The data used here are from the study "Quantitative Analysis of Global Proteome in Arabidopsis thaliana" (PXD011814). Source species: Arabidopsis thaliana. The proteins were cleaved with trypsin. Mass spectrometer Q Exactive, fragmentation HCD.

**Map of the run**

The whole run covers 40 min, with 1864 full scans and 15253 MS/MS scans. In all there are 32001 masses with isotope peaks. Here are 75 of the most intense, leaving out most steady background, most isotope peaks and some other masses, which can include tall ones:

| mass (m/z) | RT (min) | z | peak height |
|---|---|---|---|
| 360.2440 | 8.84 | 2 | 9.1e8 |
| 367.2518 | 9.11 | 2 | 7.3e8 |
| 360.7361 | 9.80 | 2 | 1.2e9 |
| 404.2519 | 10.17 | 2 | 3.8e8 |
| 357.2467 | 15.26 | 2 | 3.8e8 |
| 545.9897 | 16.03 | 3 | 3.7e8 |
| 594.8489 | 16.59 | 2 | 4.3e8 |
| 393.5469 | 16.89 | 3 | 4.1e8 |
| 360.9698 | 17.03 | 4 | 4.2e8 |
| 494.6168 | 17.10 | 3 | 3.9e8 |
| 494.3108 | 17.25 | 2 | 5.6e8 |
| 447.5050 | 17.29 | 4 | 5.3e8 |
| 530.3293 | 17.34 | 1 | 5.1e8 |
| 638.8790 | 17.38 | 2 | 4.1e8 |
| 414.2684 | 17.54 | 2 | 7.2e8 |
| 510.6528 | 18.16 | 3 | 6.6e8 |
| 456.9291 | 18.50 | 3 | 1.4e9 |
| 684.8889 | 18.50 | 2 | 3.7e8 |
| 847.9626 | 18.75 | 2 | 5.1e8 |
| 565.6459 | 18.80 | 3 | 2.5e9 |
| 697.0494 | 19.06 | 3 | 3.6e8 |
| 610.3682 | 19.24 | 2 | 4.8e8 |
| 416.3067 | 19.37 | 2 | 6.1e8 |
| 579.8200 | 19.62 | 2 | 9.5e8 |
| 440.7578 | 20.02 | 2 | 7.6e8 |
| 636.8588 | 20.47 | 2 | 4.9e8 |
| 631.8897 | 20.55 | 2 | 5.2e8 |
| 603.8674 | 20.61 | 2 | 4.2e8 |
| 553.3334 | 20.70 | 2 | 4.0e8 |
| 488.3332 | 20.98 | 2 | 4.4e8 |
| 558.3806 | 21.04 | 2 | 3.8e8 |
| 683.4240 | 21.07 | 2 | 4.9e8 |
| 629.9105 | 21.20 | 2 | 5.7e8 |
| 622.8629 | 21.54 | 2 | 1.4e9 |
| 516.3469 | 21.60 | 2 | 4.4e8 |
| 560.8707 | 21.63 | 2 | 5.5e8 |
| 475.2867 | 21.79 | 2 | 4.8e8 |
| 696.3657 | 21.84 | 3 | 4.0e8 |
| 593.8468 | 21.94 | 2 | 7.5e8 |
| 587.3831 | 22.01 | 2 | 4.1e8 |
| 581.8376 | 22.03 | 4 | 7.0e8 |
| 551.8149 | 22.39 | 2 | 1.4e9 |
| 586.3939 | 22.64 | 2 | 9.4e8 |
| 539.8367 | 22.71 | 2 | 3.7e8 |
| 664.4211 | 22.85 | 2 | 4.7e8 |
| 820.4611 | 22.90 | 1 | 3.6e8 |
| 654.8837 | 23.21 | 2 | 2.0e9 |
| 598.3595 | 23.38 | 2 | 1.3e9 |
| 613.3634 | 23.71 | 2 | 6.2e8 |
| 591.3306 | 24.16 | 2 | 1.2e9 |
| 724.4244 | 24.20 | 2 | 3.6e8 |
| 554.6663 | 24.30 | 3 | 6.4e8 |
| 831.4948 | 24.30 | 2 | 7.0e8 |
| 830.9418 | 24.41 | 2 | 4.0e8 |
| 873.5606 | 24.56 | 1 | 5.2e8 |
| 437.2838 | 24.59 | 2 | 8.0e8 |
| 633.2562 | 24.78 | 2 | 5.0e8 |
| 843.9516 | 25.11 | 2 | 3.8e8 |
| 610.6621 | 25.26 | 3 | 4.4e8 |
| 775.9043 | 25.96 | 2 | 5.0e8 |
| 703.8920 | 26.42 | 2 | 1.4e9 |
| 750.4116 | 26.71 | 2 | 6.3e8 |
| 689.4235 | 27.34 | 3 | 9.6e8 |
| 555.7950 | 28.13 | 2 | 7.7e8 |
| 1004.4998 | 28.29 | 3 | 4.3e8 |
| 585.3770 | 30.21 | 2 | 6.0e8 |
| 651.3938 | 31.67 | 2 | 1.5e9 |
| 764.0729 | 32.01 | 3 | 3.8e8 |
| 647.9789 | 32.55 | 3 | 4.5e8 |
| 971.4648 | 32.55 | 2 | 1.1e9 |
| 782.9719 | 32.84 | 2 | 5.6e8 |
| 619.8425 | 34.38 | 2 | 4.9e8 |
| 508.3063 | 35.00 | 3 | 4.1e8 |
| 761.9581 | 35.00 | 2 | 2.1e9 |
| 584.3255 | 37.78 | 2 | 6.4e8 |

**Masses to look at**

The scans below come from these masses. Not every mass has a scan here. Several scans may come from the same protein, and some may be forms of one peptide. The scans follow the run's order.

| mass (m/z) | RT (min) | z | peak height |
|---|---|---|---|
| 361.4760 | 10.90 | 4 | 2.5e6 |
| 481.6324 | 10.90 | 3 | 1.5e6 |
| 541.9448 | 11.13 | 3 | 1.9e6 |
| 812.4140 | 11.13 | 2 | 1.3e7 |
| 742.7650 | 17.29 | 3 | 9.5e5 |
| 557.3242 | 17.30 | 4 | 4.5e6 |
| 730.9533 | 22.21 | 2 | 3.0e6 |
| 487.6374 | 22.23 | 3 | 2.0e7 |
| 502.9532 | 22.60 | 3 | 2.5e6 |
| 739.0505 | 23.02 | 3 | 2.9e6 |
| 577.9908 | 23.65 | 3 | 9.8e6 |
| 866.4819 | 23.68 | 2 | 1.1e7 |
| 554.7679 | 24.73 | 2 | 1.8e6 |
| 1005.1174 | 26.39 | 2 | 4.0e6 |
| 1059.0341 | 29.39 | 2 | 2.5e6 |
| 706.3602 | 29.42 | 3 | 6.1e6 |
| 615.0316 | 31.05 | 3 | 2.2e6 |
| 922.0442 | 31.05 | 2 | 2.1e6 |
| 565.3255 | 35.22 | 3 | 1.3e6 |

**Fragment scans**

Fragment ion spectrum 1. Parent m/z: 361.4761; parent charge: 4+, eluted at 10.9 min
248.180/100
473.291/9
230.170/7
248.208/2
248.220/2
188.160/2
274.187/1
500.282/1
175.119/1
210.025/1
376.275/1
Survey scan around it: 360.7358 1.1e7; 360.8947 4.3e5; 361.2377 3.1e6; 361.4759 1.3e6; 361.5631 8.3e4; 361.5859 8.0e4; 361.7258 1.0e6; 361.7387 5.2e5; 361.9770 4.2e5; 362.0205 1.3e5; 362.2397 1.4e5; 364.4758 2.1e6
Putative peptide: [+229.1629]-RAEK[+229.1629]PEVR
Match confidence: strong
Source protein: Large ribosomal subunit protein eL24y (RPL24B, P38666) (or a close relative)
Peak labels: 175.119 y(1), 230.170 intact tag, 274.187 y(2), 500.282 y(4)

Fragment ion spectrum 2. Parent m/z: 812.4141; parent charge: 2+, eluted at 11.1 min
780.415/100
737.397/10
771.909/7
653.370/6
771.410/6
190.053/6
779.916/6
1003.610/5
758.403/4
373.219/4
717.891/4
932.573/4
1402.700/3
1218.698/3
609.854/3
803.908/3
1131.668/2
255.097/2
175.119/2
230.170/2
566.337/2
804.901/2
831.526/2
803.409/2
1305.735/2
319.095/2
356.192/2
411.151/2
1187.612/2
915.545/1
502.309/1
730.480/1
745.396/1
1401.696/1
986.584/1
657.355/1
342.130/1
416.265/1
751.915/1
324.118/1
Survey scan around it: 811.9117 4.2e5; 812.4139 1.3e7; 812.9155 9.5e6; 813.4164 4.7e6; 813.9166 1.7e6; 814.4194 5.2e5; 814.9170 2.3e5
Putative peptide: [+42.0106]-M[+15.9949]ESSQATTK[+229.1629]PTR
Match confidence: very strong
Source protein: Probable histone H2A.5 (At5g27670, Q94F49)
Peak labels: 175.119 y(1), 190.053 b(1), 230.170 intact tag, 255.097 b(2)-CH4SO, 319.095 b(2), 342.130 b(3)-CH4SO, 356.192 y(3)-NH3, 373.219 y(3), 502.309 y(7)++, 566.337 y(8)++, 609.854 y(9)++, 653.370 y(10)++, 717.891 y(11)++, 730.480 y(4), 780.415 precursor-CH4SO++, 803.409 precursor-H2O++, 803.908 precursor-NH3++, 831.526 y(5), 915.545 y(6)-NH3, 932.573 y(6), 986.584 y(7)-NH3, 1003.610 y(7), 1131.668 y(8), 1187.612 b(9)-CH4SO, 1218.698 y(9), 1305.735 y(10)

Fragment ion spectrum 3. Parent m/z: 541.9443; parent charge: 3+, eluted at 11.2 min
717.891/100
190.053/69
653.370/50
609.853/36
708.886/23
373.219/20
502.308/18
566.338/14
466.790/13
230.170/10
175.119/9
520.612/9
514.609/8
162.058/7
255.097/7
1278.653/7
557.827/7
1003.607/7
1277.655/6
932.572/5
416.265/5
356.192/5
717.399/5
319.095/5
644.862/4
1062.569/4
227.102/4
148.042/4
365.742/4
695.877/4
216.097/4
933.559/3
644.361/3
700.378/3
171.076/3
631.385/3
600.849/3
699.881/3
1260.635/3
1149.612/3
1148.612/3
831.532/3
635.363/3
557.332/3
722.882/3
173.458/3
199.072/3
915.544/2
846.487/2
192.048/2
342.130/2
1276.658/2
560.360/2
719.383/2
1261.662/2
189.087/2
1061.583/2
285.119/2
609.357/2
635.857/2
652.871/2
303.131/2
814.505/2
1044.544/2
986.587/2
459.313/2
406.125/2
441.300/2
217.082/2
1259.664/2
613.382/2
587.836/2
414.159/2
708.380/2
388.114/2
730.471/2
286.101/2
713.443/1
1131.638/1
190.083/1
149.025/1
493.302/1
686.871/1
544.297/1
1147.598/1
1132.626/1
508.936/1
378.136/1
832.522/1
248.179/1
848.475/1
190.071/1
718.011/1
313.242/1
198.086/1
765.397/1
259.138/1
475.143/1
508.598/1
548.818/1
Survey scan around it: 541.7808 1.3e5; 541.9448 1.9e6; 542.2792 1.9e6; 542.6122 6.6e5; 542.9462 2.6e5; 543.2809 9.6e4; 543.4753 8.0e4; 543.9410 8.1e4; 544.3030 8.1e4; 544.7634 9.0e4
Same neutral mass as scan 2, in a different charge state and at about the same time. Shared peaks include scan 2's y(4), y(6), y(7), y(7)++, y(8)++, y(9)++, y(10)++ and y(11)++.
Putative peptide: [+42.0106]-M[+15.9949]ESSQATTK[+229.1629]PTR
Match confidence: very strong
Source protein: Probable histone H2A.5 (At5g27670, Q94F49)
Peak labels: 162.058 a(1), 175.119 y(1), 189.087 int. ES-CO, 190.053 b(1), 198.086 int. SQ-H2O, 199.072 int. ES-H2O, 216.097 int. SQ, 217.082 int. ES, 230.170 intact tag, 255.097 b(2)-CH4SO, 259.138 y(2)-NH3, 285.119 int. SSQ-H2O, 303.131 int. SSQ, 319.095 b(2), 342.130 b(3)-CH4SO, 356.192 y(3)-NH3, 365.742 y(4)++, 373.219 y(3), 378.136 a(3), 388.114 b(3)-H2O, 406.125 b(3), 416.265 y(5)++, 441.300 int. TK[+229.1629]-H2O, 459.313 int. TK[+229.1629], 466.790 y(6)++, 493.302 y(7)-H2O++, 502.308 y(7)++, 520.612 precursor-CH4SO+++, 557.332 y(8)-H2O++, 557.827 y(8)-NH3++, 560.360 int. TTK[+229.1629], 566.338 y(8)++, 600.849 y(9)-H2O++, 609.853 y(9)++, 644.361 y(10)-H2O++, 644.862 y(10)-NH3++, 653.370 y(10)++, 708.886 y(11)-H2O++, 717.891 y(11)++, 730.471 y(4), 814.505 y(5)-NH3, 915.544 y(6)-NH3, 932.572 y(6), 986.587 y(7)-NH3, 1003.607 y(7)

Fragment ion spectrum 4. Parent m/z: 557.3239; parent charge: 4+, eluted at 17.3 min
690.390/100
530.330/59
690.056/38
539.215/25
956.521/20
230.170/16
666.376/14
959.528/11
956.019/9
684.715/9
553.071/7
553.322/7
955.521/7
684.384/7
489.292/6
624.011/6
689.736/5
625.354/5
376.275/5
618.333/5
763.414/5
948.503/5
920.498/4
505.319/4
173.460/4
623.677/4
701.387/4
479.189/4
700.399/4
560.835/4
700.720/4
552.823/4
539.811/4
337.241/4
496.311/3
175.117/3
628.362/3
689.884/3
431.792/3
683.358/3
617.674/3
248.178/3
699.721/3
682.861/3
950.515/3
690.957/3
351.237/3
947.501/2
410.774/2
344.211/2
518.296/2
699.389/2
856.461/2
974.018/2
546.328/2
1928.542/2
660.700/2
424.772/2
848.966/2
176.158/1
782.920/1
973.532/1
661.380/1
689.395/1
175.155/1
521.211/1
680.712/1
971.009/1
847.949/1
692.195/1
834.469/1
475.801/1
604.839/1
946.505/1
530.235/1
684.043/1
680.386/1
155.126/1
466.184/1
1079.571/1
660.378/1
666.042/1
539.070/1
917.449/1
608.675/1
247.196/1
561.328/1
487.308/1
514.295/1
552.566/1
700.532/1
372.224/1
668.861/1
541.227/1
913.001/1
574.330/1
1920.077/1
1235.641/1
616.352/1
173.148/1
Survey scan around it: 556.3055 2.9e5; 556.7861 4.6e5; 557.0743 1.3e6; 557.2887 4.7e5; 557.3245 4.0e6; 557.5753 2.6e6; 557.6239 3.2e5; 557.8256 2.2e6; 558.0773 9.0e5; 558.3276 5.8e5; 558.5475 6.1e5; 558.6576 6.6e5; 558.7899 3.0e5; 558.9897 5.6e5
Putative peptide: [+229.1629]-NK[+229.1629]FEEEEK[+229.1629]EK[+229.1629]
Match confidence: strong
Source protein: Protein XAP5 CIRCADIAN TIMEKEEPER (XCT, Q8H110)
Peak labels: 230.170 intact tag, 344.211 b(1), 351.237 b(2)++, 376.275 y(1), 424.772 b(3)++, 431.792 y(3)++, 487.308 y(2)-H2O, 489.292 b(4)++, 496.311 y(4)++, 505.319 y(2), 552.823 precursor-H2O++++, 553.071 precursor-NH3++++, 553.322 precursor-NH3++++ 13C, 560.835 y(5)++, 616.352 y(6)-H2O++, 617.674 b(9)+++, 618.333 b(6)++, 625.354 y(6)++, 628.362 y(9)+++, 682.861 b(7)++, 683.358 b(7)++ 13C, 689.884 y(7)++, 763.414 y(8)++

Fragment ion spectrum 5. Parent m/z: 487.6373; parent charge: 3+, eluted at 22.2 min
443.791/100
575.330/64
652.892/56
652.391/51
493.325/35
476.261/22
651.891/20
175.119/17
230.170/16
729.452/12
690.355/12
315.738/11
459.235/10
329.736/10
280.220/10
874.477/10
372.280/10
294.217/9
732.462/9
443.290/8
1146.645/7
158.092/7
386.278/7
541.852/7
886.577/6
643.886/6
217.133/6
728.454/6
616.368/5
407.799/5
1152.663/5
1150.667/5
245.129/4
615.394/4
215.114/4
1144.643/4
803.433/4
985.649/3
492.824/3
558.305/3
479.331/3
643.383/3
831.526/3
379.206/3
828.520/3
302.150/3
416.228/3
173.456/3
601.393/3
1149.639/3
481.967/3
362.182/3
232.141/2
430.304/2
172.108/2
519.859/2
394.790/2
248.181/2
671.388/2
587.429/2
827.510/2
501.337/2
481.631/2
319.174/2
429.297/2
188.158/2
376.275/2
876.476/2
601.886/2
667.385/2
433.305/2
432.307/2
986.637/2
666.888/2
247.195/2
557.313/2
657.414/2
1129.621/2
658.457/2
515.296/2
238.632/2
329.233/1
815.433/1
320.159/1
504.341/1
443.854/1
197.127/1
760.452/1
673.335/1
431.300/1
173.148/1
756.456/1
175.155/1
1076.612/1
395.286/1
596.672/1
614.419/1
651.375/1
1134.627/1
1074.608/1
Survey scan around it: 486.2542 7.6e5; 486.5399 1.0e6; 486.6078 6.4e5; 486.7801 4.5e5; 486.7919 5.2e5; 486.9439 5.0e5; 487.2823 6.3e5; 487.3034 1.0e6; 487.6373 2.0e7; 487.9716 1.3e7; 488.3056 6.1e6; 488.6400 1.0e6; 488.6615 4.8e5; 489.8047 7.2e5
Putative peptide: [+229.1629]-K[+229.1629]AIDVPFGR
Match confidence: very strong
Source protein: Xyloglucan endotransglucosylase/hydrolase protein 4 (XTH4, Q39099)
Peak labels: 158.092 y(1)-NH3, 175.119 y(1), 197.127 int. VP, 215.114 y(2)-NH3, 217.133 int. PF-CO, 230.170 intact tag, 232.141 y(2), 238.632 y(4)++, 245.129 int. PF, 294.217 b(1)++, 302.150 int. PFG, 329.736 b(2)++, 362.182 y(3)-NH3, 379.206 y(3), 386.278 b(3)++, 443.791 b(4)++, 459.235 y(4)-NH3, 476.261 y(4), 481.631 precursor-H2O+++, 481.967 precursor-NH3+++, 493.325 b(5)++, 541.852 b(6)++, 558.305 y(5)-NH3, 575.330 y(5), 587.429 b(1), 615.394 b(7)++, 658.457 b(2), 673.335 y(6)-NH3, 690.355 y(6), 803.433 y(7), 874.477 y(8), 886.577 b(4), 985.649 b(5)

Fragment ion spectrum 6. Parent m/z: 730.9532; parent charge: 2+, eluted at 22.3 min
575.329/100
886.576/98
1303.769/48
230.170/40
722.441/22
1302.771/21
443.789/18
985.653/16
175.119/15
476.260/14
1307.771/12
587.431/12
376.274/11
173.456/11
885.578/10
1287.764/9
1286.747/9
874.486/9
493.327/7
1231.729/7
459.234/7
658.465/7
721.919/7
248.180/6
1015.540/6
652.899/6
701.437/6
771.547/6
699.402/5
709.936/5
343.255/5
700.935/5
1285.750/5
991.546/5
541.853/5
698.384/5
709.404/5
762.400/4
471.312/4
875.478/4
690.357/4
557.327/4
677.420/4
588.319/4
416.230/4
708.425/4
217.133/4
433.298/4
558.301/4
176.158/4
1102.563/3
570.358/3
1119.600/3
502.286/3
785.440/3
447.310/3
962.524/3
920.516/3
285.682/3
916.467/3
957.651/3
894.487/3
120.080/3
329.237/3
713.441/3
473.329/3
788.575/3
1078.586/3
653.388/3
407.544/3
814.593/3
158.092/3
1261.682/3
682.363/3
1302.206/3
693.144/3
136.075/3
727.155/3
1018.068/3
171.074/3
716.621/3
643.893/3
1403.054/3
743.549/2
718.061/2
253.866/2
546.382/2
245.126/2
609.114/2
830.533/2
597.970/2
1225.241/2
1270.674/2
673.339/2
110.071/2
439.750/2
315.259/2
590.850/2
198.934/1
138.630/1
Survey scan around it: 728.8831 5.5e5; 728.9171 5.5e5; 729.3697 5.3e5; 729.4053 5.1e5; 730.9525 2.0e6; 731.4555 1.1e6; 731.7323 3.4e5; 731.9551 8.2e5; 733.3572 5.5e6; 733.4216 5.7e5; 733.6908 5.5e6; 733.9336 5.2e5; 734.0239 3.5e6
The same neutral mass as scan 5, in a different charge state and at about the same time. The peaks in common include that scan's b(5), b(5)++, b(6)++, y(1), y(4), y(5), y(6) and y(8).
Putative peptide: [+229.1629]-K[+229.1629]AIDVPFGR
Match confidence: very strong
Source protein: Xyloglucan endotransglucosylase/hydrolase protein 4 (XTH4, Q39099)
Peak labels: 120.080 F immonium, 158.092 y(1)-NH3, 175.119 y(1), 217.133 int. PF-CO, 230.170 intact tag, 245.126 int. PF, 443.789 b(4)++, 459.234 y(4)-NH3, 476.260 y(4), 493.327 b(5)++, 541.853 b(6)++, 558.301 y(5)-NH3, 575.329 y(5), 587.431 b(1), 643.893 b(8)++, 658.465 b(2), 673.339 y(6)-NH3, 690.357 y(6), 722.441 precursor-NH3++, 743.549 a(3), 771.547 b(3), 785.440 y(7)-H2O, 874.486 y(8), 886.576 b(4), 957.651 a(5), 985.653 b(5)

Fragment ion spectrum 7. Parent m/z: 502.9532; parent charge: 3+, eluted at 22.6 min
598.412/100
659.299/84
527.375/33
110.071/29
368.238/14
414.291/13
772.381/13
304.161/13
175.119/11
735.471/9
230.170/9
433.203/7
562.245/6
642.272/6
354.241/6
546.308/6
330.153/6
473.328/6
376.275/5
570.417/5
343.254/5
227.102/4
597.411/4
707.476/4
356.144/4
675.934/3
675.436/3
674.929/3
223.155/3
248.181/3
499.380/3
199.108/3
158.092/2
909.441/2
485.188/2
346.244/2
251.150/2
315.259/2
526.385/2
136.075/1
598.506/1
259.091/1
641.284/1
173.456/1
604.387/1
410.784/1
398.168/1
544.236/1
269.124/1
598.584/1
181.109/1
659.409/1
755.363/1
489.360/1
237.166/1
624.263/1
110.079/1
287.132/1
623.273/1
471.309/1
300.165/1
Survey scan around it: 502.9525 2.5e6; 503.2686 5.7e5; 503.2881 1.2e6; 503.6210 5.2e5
Putative peptide: [+229.1629]-LALAHLPEEER
Match confidence: very strong
Source protein: Xanthoxin dehydrogenase (ABA2, Q9C826)
Peak labels: 110.071 H immonium, 158.092 y(1)-NH3, 175.119 y(1), 199.108 int. PE-CO, 223.155 int. HL-CO, 227.102 int. PE, 230.170 intact tag, 251.150 int. HL, 259.091 int. EE, 287.132 y(2)-NH3, 304.161 y(2), 315.259 a(1), 330.153 y(5)++, 343.254 b(1), 356.144 int. PEE, 368.238 b(5)++, 414.291 b(2), 433.203 y(3), 485.188 int. PEEE, 499.380 a(3), 527.375 b(3), 544.236 y(4)-H2O, 562.245 y(4), 570.417 a(4), 598.412 b(4), 641.284 y(5)-H2O, 642.272 y(5)-NH3, 659.299 y(5), 707.476 a(5), 735.471 b(5), 772.381 y(6), 909.441 y(7)

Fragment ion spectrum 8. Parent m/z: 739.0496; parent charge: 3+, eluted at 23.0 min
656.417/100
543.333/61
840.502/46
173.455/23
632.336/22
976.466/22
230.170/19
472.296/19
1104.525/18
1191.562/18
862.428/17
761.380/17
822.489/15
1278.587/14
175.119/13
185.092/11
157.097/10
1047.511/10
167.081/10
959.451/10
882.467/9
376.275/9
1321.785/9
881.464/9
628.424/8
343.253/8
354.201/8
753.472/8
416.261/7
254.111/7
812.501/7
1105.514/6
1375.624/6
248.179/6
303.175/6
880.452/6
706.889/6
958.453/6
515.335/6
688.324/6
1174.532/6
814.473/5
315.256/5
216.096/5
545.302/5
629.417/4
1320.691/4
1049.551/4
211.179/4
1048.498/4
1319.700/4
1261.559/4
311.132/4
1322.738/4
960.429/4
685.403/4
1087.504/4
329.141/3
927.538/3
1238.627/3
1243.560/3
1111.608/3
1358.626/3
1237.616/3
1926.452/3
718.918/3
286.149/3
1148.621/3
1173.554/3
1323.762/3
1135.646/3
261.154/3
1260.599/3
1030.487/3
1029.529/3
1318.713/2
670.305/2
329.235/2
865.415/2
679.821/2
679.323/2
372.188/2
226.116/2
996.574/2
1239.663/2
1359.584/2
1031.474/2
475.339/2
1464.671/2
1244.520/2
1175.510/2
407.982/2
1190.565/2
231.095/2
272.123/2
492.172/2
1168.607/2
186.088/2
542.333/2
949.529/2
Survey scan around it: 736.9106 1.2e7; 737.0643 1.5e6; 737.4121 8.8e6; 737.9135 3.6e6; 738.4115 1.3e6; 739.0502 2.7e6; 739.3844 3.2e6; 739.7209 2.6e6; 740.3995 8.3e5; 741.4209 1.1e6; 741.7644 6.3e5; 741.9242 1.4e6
Putative peptide: [+229.1629]-IEALPSPSSGANTESEIQR
Match confidence: very strong
Source protein: Uncharacterized protein At2g44760 (O80515)
Peak labels: 157.097 int. PS-CO, 167.081 int. PS-H2O, 175.119 y(1), 185.092 int. PS, 186.088 int. AN, 216.096 int. NT, 230.170 intact tag, 231.095 int. TE, 254.111 int. SPS-H2O, 272.123 int. SPS, 286.149 y(2)-NH3, 303.175 y(2), 315.256 a(1), 343.253 b(1), 372.188 y(6)-H2O++, 416.261 y(3), 472.296 b(2), 515.335 a(3), 543.333 b(3), 545.302 y(4), 628.424 a(4), 632.336 y(5), 656.417 b(4), 679.323 y(13)-H2O++, 679.821 y(13)-NH3++, 688.324 y(13)++, 753.472 b(5), 761.380 y(6), 812.501 a(6), 822.489 b(6)-H2O, 840.502 b(6), 862.428 y(7), 958.453 y(8)-H2O, 959.451 y(8)-NH3, 976.466 y(8), 1030.487 y(9)-NH3, 1047.511 y(9), 1087.504 y(10)-NH3, 1104.525 y(10), 1111.608 b(9), 1173.554 y(11)-H2O, 1174.532 y(11)-NH3, 1191.562 y(11), 1239.663 b(11), 1260.599 y(12)-H2O, 1261.559 y(12)-NH3, 1278.587 y(12), 1358.626 y(13)-NH3, 1375.624 y(13)

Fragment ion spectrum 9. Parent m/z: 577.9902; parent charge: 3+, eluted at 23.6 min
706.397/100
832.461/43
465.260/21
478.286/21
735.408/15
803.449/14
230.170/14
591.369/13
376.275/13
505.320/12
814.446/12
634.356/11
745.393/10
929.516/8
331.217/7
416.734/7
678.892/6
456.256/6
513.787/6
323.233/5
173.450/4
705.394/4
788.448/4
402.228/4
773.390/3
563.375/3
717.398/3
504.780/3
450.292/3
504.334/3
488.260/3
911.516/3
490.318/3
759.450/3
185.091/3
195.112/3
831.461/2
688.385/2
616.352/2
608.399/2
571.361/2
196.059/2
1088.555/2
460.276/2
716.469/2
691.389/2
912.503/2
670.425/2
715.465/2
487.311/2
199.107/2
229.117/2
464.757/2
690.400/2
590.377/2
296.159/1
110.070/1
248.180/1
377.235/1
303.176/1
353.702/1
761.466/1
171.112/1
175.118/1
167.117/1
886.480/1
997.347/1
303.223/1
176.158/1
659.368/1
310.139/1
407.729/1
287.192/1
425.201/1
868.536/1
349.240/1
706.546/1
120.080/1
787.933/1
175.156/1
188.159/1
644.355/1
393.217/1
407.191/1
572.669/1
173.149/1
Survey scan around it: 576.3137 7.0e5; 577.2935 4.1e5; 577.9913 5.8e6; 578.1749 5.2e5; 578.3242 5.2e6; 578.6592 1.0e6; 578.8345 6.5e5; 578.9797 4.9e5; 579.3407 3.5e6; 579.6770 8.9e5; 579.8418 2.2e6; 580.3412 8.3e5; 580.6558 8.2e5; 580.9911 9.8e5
Putative peptide: [+229.1629]-TFIDPPPTEEK[+229.1629]
Match confidence: very strong
Source protein: Cytochrome b-c1 complex subunit 10, mitochondrial (UCRY, Q94K78)
Peak labels: 120.080 F immonium, 167.117 int. PP-CO, 171.112 int. PT-CO, 195.112 int. PP, 199.107 int. PT, 229.117 int. ID, 230.170 intact tag, 296.159 int. PPT, 303.223 a(1), 310.139 int. DPP, 331.217 b(1), 376.275 y(1), 407.191 int. DPPP, 407.729 y(5)-H2O++, 416.734 y(5)++, 425.201 int. PPTE, 450.292 a(2), 456.256 y(6)-H2O++, 460.276 b(2)-H2O, 465.260 y(6)++, 478.286 b(2), 487.311 y(2)-H2O, 504.780 y(7)-H2O++, 505.320 y(2), 513.787 y(7)++, 563.375 a(3), 591.369 b(3), 616.352 y(3)-H2O, 634.356 y(3), 688.385 b(4)-H2O, 706.397 b(4), 717.398 y(4)-H2O, 735.408 y(4), 803.449 b(5), 814.446 y(5)-H2O, 832.461 y(5), 929.516 y(6)

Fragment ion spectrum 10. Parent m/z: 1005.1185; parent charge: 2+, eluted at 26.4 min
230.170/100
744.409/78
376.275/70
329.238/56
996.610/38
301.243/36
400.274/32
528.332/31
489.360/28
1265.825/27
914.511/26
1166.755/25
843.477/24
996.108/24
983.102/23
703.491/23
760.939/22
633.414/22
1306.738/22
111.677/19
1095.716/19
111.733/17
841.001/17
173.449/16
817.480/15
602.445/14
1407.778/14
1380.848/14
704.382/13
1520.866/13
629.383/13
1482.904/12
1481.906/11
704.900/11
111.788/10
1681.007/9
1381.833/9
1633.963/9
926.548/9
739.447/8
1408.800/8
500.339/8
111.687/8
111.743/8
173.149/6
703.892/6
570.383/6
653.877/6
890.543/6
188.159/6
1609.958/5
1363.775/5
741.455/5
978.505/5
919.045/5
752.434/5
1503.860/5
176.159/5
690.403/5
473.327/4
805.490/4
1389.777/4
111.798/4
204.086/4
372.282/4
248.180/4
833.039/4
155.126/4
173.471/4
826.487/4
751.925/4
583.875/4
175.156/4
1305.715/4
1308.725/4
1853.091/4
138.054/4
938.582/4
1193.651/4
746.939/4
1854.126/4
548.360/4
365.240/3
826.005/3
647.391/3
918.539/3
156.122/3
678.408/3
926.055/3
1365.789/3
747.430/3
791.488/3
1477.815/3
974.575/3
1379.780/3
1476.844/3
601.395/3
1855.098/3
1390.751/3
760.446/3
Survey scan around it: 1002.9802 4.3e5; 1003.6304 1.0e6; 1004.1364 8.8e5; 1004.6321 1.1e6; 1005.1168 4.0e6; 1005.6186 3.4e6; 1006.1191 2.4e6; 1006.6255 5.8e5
Putative peptide: no confident match

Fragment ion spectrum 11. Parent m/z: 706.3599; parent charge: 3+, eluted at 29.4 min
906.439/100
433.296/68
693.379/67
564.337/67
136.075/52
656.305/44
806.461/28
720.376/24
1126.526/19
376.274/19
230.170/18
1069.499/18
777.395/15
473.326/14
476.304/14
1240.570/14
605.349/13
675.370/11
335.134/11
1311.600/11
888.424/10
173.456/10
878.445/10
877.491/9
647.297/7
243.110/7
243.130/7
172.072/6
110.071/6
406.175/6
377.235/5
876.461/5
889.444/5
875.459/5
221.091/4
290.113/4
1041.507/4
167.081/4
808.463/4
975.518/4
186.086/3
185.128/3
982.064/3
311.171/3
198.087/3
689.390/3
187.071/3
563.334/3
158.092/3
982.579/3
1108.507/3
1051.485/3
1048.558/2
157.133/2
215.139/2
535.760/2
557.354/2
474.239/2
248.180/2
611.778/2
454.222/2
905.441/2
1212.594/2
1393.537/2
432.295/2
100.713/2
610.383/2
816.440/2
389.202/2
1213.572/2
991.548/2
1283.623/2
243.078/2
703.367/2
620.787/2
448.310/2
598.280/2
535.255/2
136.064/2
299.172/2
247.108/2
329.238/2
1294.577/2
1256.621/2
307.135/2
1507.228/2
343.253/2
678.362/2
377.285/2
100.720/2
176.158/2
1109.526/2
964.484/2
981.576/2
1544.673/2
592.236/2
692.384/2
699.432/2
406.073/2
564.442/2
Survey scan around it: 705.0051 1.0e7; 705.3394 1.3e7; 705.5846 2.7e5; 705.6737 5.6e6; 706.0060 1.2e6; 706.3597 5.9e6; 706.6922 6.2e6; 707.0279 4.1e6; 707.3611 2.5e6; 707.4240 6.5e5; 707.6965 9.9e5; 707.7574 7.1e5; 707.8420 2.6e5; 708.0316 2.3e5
Putative peptide: [+229.1629]-FVEDGEYGNALEMGK[+229.1629]
Match confidence: very strong
Source protein: Sugar transport protein 1 (STP1, P23586)
Peak labels: 136.075 Y immonium, 157.133 int. AL-CO, 158.092 int. NA-CO, 172.072 int. GN, 185.128 int. AL, 186.086 int. NA, 187.071 int. GE, 221.091 int. YG, 230.170 intact tag, 243.110 int. GNA, 299.172 int. NAL, 335.134 int. YGN, 376.274 y(1), 377.235 b(1), 433.296 y(2), 448.310 a(2), 476.304 b(2), 564.337 y(3), 605.349 b(3), 675.370 y(4)-H2O, 692.384 a(4), 693.379 y(4), 720.376 b(4), 777.395 b(5), 806.461 y(5), 877.491 y(6), 878.445 a(6), 888.424 b(6)-H2O, 906.439 b(6), 991.548 y(7), 1041.507 a(7), 1048.558 y(8), 1051.485 b(7)-H2O, 1069.499 b(7), 1108.507 b(8)-H2O, 1126.526 b(8), 1240.570 b(9), 1294.577 b(10)-NH3, 1311.600 b(10)

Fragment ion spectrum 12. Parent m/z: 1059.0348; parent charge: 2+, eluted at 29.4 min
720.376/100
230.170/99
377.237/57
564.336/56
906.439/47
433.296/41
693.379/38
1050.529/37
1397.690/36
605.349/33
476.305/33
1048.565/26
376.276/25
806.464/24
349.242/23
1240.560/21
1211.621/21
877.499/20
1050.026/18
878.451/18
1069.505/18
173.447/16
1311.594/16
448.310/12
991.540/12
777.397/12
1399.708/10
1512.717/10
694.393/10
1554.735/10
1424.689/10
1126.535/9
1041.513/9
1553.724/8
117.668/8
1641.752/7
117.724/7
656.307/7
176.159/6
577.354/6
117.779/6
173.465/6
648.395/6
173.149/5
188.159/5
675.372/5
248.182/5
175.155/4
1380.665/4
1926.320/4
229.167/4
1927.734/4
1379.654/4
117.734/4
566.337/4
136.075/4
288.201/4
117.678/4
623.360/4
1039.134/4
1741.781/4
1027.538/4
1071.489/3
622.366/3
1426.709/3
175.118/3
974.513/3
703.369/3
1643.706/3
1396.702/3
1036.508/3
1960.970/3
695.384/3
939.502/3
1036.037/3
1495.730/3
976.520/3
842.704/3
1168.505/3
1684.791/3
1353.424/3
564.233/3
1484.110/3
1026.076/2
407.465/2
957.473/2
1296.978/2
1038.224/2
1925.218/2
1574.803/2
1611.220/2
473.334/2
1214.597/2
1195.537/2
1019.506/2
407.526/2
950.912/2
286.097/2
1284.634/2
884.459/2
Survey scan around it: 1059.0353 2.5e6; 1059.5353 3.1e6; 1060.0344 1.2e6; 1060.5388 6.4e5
Same neutral mass as scan 11, in a different charge state and at about the same time. The peaks in common include scan 11's y(1), y(2), y(3), y(4), y(5), y(6), y(7) and y(8).
Putative peptide: [+229.1629]-FVEDGEYGNALEMGK[+229.1629]
Match confidence: very strong
Source protein: Sugar transport protein 1 (STP1, P23586)
Peak labels: 136.075 Y immonium, 230.170 intact tag, 349.242 a(1), 376.276 y(1), 377.237 b(1), 433.296 y(2), 448.310 a(2), 476.305 b(2), 564.336 y(3), 577.354 a(3), 605.349 b(3), 675.372 y(4)-H2O, 693.379 y(4), 720.376 b(4), 777.397 b(5), 806.464 y(5), 877.499 y(6), 906.439 b(6), 974.513 y(7)-NH3, 991.540 y(7), 1041.513 a(7), 1048.565 y(8), 1050.026 precursor-H2O++, 1050.529 precursor-NH3++, 1069.505 b(7), 1126.535 b(8), 1211.621 y(9), 1240.560 b(9), 1311.594 b(10), 1380.665 y(11)-NH3, 1397.690 y(11), 1424.689 b(11), 1512.717 y(12), 1553.724 b(12), 1554.735 b(12) 13C, 1641.752 y(13), 1741.781 b(14)

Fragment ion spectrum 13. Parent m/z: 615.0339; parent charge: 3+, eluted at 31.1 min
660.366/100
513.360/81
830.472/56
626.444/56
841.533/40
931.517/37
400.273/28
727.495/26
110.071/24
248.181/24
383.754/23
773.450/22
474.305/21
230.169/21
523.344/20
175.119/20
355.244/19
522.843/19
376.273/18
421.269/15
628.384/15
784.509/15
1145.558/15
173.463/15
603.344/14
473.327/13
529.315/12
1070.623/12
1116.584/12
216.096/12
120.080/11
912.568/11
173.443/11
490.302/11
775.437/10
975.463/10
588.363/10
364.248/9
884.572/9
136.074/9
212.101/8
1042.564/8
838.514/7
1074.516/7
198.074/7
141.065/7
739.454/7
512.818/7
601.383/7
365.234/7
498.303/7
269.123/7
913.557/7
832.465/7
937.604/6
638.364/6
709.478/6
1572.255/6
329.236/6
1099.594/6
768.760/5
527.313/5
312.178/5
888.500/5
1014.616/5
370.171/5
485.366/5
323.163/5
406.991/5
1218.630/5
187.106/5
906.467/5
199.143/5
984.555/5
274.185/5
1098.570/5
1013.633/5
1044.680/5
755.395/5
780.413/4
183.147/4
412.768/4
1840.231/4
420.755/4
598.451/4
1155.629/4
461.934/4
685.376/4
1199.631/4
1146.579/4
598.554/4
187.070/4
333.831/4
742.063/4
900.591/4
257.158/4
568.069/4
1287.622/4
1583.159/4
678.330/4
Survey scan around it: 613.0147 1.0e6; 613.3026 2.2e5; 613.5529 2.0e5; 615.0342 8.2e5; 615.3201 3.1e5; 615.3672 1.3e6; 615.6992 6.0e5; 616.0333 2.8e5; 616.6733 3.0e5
Putative peptide: [+229.1629]-VALITGGATGIGESIVR
Match confidence: very strong
Source protein: Xanthoxin dehydrogenase (ABA2, Q9C826)
Peak labels: 175.119 y(1), 187.070 int. GE, 216.096 int. TGG, 230.169 intact tag, 257.158 y(2)-NH3, 274.185 y(2), 329.236 b(1), 400.273 b(2), 474.305 y(4), 485.366 a(3), 513.360 b(3), 598.451 a(4), 603.344 y(5), 626.444 b(4), 660.366 y(6), 709.478 b(5)-H2O, 727.495 b(5), 773.450 y(7), 784.509 b(6), 830.472 y(8), 841.533 b(7), 884.572 a(8), 912.568 b(8), 931.517 y(9), 984.555 y(10)-H2O, 1013.633 b(9), 1042.564 y(11)-NH3, 1070.623 b(10), 1098.570 y(12)-H2O, 1116.584 y(12), 1199.631 y(13)-H2O

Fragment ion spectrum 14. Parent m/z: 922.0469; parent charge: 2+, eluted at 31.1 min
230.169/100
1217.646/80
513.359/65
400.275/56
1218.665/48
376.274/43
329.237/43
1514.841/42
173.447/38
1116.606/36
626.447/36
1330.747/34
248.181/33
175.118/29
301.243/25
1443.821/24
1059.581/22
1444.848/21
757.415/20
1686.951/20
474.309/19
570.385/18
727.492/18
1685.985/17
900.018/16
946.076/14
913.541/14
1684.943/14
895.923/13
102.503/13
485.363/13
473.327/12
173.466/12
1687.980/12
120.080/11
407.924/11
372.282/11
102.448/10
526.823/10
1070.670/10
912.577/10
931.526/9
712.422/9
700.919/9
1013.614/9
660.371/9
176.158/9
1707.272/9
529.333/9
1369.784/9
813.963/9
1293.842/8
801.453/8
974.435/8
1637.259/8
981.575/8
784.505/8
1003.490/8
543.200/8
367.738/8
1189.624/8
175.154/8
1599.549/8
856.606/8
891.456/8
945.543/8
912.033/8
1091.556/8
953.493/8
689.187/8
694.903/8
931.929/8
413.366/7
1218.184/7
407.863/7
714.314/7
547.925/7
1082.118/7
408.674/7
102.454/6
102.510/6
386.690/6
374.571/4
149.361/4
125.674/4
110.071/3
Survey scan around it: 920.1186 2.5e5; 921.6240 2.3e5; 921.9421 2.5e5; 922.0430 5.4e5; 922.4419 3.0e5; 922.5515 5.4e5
Same neutral mass as scan 13, in a different charge state and at about the same time. The peaks in common include scan 13's b(6), b(8), b(9), y(1), y(4), y(6), y(9) and y(12).
Putative peptide: [+229.1629]-VALITGGATGIGESIVR
Match confidence: very strong
Source protein: Xanthoxin dehydrogenase (ABA2, Q9C826)
Peak labels: 175.118 y(1), 230.169 intact tag, 301.243 a(1), 329.237 b(1), 372.282 a(2), 400.275 b(2), 474.309 y(4), 485.363 a(3), 513.359 b(3), 626.447 b(4), 660.371 y(6), 727.492 b(5), 784.505 b(6), 912.577 b(8), 913.541 precursor-NH3++, 931.526 y(9), 1013.614 b(9), 1059.581 y(11), 1116.606 y(12), 1217.646 y(13), 1330.747 y(14), 1369.784 b(13), 1443.821 y(15), 1514.841 y(16)

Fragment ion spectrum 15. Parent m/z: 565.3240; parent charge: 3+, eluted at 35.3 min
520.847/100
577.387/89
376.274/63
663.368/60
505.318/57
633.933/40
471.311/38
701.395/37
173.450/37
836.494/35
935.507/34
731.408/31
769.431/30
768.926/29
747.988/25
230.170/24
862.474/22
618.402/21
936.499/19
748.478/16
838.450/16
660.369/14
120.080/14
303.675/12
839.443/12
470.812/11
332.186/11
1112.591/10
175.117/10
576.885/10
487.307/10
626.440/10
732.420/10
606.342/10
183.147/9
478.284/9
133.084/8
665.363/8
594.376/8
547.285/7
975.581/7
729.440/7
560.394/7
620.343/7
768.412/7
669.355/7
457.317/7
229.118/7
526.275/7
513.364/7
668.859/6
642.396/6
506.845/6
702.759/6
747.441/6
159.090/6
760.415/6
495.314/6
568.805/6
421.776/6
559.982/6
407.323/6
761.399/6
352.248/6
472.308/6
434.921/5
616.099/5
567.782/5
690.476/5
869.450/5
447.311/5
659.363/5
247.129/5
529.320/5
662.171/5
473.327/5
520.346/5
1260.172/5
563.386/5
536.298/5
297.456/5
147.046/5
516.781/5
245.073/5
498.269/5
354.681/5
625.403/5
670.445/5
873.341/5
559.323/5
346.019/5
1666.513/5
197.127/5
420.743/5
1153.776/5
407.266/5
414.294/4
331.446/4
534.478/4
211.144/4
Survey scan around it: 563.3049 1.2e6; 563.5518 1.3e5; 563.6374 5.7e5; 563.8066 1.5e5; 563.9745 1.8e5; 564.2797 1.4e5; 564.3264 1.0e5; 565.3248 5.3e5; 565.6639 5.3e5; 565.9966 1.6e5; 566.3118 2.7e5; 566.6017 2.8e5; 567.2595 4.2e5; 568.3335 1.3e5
Putative peptide: not identified

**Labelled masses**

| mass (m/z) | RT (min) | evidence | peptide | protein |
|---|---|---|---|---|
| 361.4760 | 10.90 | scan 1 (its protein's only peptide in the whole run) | [+229.1629]-RAEK[+229.1629]PEVR | RPL24B (or a close relative) (rests on one peptide) |
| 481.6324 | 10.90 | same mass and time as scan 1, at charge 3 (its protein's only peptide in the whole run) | [+229.1629]-RAEK[+229.1629]PEVR | RPL24B (or a close relative) (rests on one peptide) |
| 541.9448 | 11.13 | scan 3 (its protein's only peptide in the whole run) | [+42.0106]-M[+15.9949]ESSQATTK[+229.1629]PTR | At5g27670 (rests on one peptide) |
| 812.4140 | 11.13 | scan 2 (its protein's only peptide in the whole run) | [+42.0106]-M[+15.9949]ESSQATTK[+229.1629]PTR | At5g27670 (rests on one peptide) |
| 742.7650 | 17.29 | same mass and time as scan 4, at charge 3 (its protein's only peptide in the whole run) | [+229.1629]-NK[+229.1629]FEEEEK[+229.1629]EK[+229.1629] | XCT (rests on one peptide) |
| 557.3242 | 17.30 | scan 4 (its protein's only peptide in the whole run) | [+229.1629]-NK[+229.1629]FEEEEK[+229.1629]EK[+229.1629] | XCT (rests on one peptide) |
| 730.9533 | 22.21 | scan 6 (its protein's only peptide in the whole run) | [+229.1629]-K[+229.1629]AIDVPFGR | XTH4 (rests on one peptide) |
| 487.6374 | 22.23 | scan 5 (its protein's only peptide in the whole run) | [+229.1629]-K[+229.1629]AIDVPFGR | XTH4 (rests on one peptide) |
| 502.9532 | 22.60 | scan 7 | [+229.1629]-LALAHLPEEER | ABA2 |
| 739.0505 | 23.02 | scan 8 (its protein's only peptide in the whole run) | [+229.1629]-IEALPSPSSGANTESEIQR | Uncharacterized protein At2g44760 (O80515) (rests on one peptide) |
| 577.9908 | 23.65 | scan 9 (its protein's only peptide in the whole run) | [+229.1629]-TFIDPPPTEEK[+229.1629] | UCRY (rests on one peptide) |
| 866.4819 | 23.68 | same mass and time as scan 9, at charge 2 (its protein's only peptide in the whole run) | [+229.1629]-TFIDPPPTEEK[+229.1629] | UCRY (rests on one peptide) |
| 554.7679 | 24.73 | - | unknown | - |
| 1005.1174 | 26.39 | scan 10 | unknown | - |
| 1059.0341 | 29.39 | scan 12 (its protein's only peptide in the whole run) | [+229.1629]-FVEDGEYGNALEMGK[+229.1629] | STP1 (rests on one peptide) |
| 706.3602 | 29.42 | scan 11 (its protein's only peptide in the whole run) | [+229.1629]-FVEDGEYGNALEMGK[+229.1629] | STP1 (rests on one peptide) |
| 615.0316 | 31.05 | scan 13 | [+229.1629]-VALITGGATGIGESIVR | ABA2 |
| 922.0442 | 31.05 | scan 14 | [+229.1629]-VALITGGATGIGESIVR | ABA2 |
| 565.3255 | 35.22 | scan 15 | unknown | - |

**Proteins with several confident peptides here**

- Scans 7, 13 and 14: 2 peptides of Xanthoxin dehydrogenase (ABA2, Q9C826). These scans cover residues 22-38 and 210-220 of its 285 residues.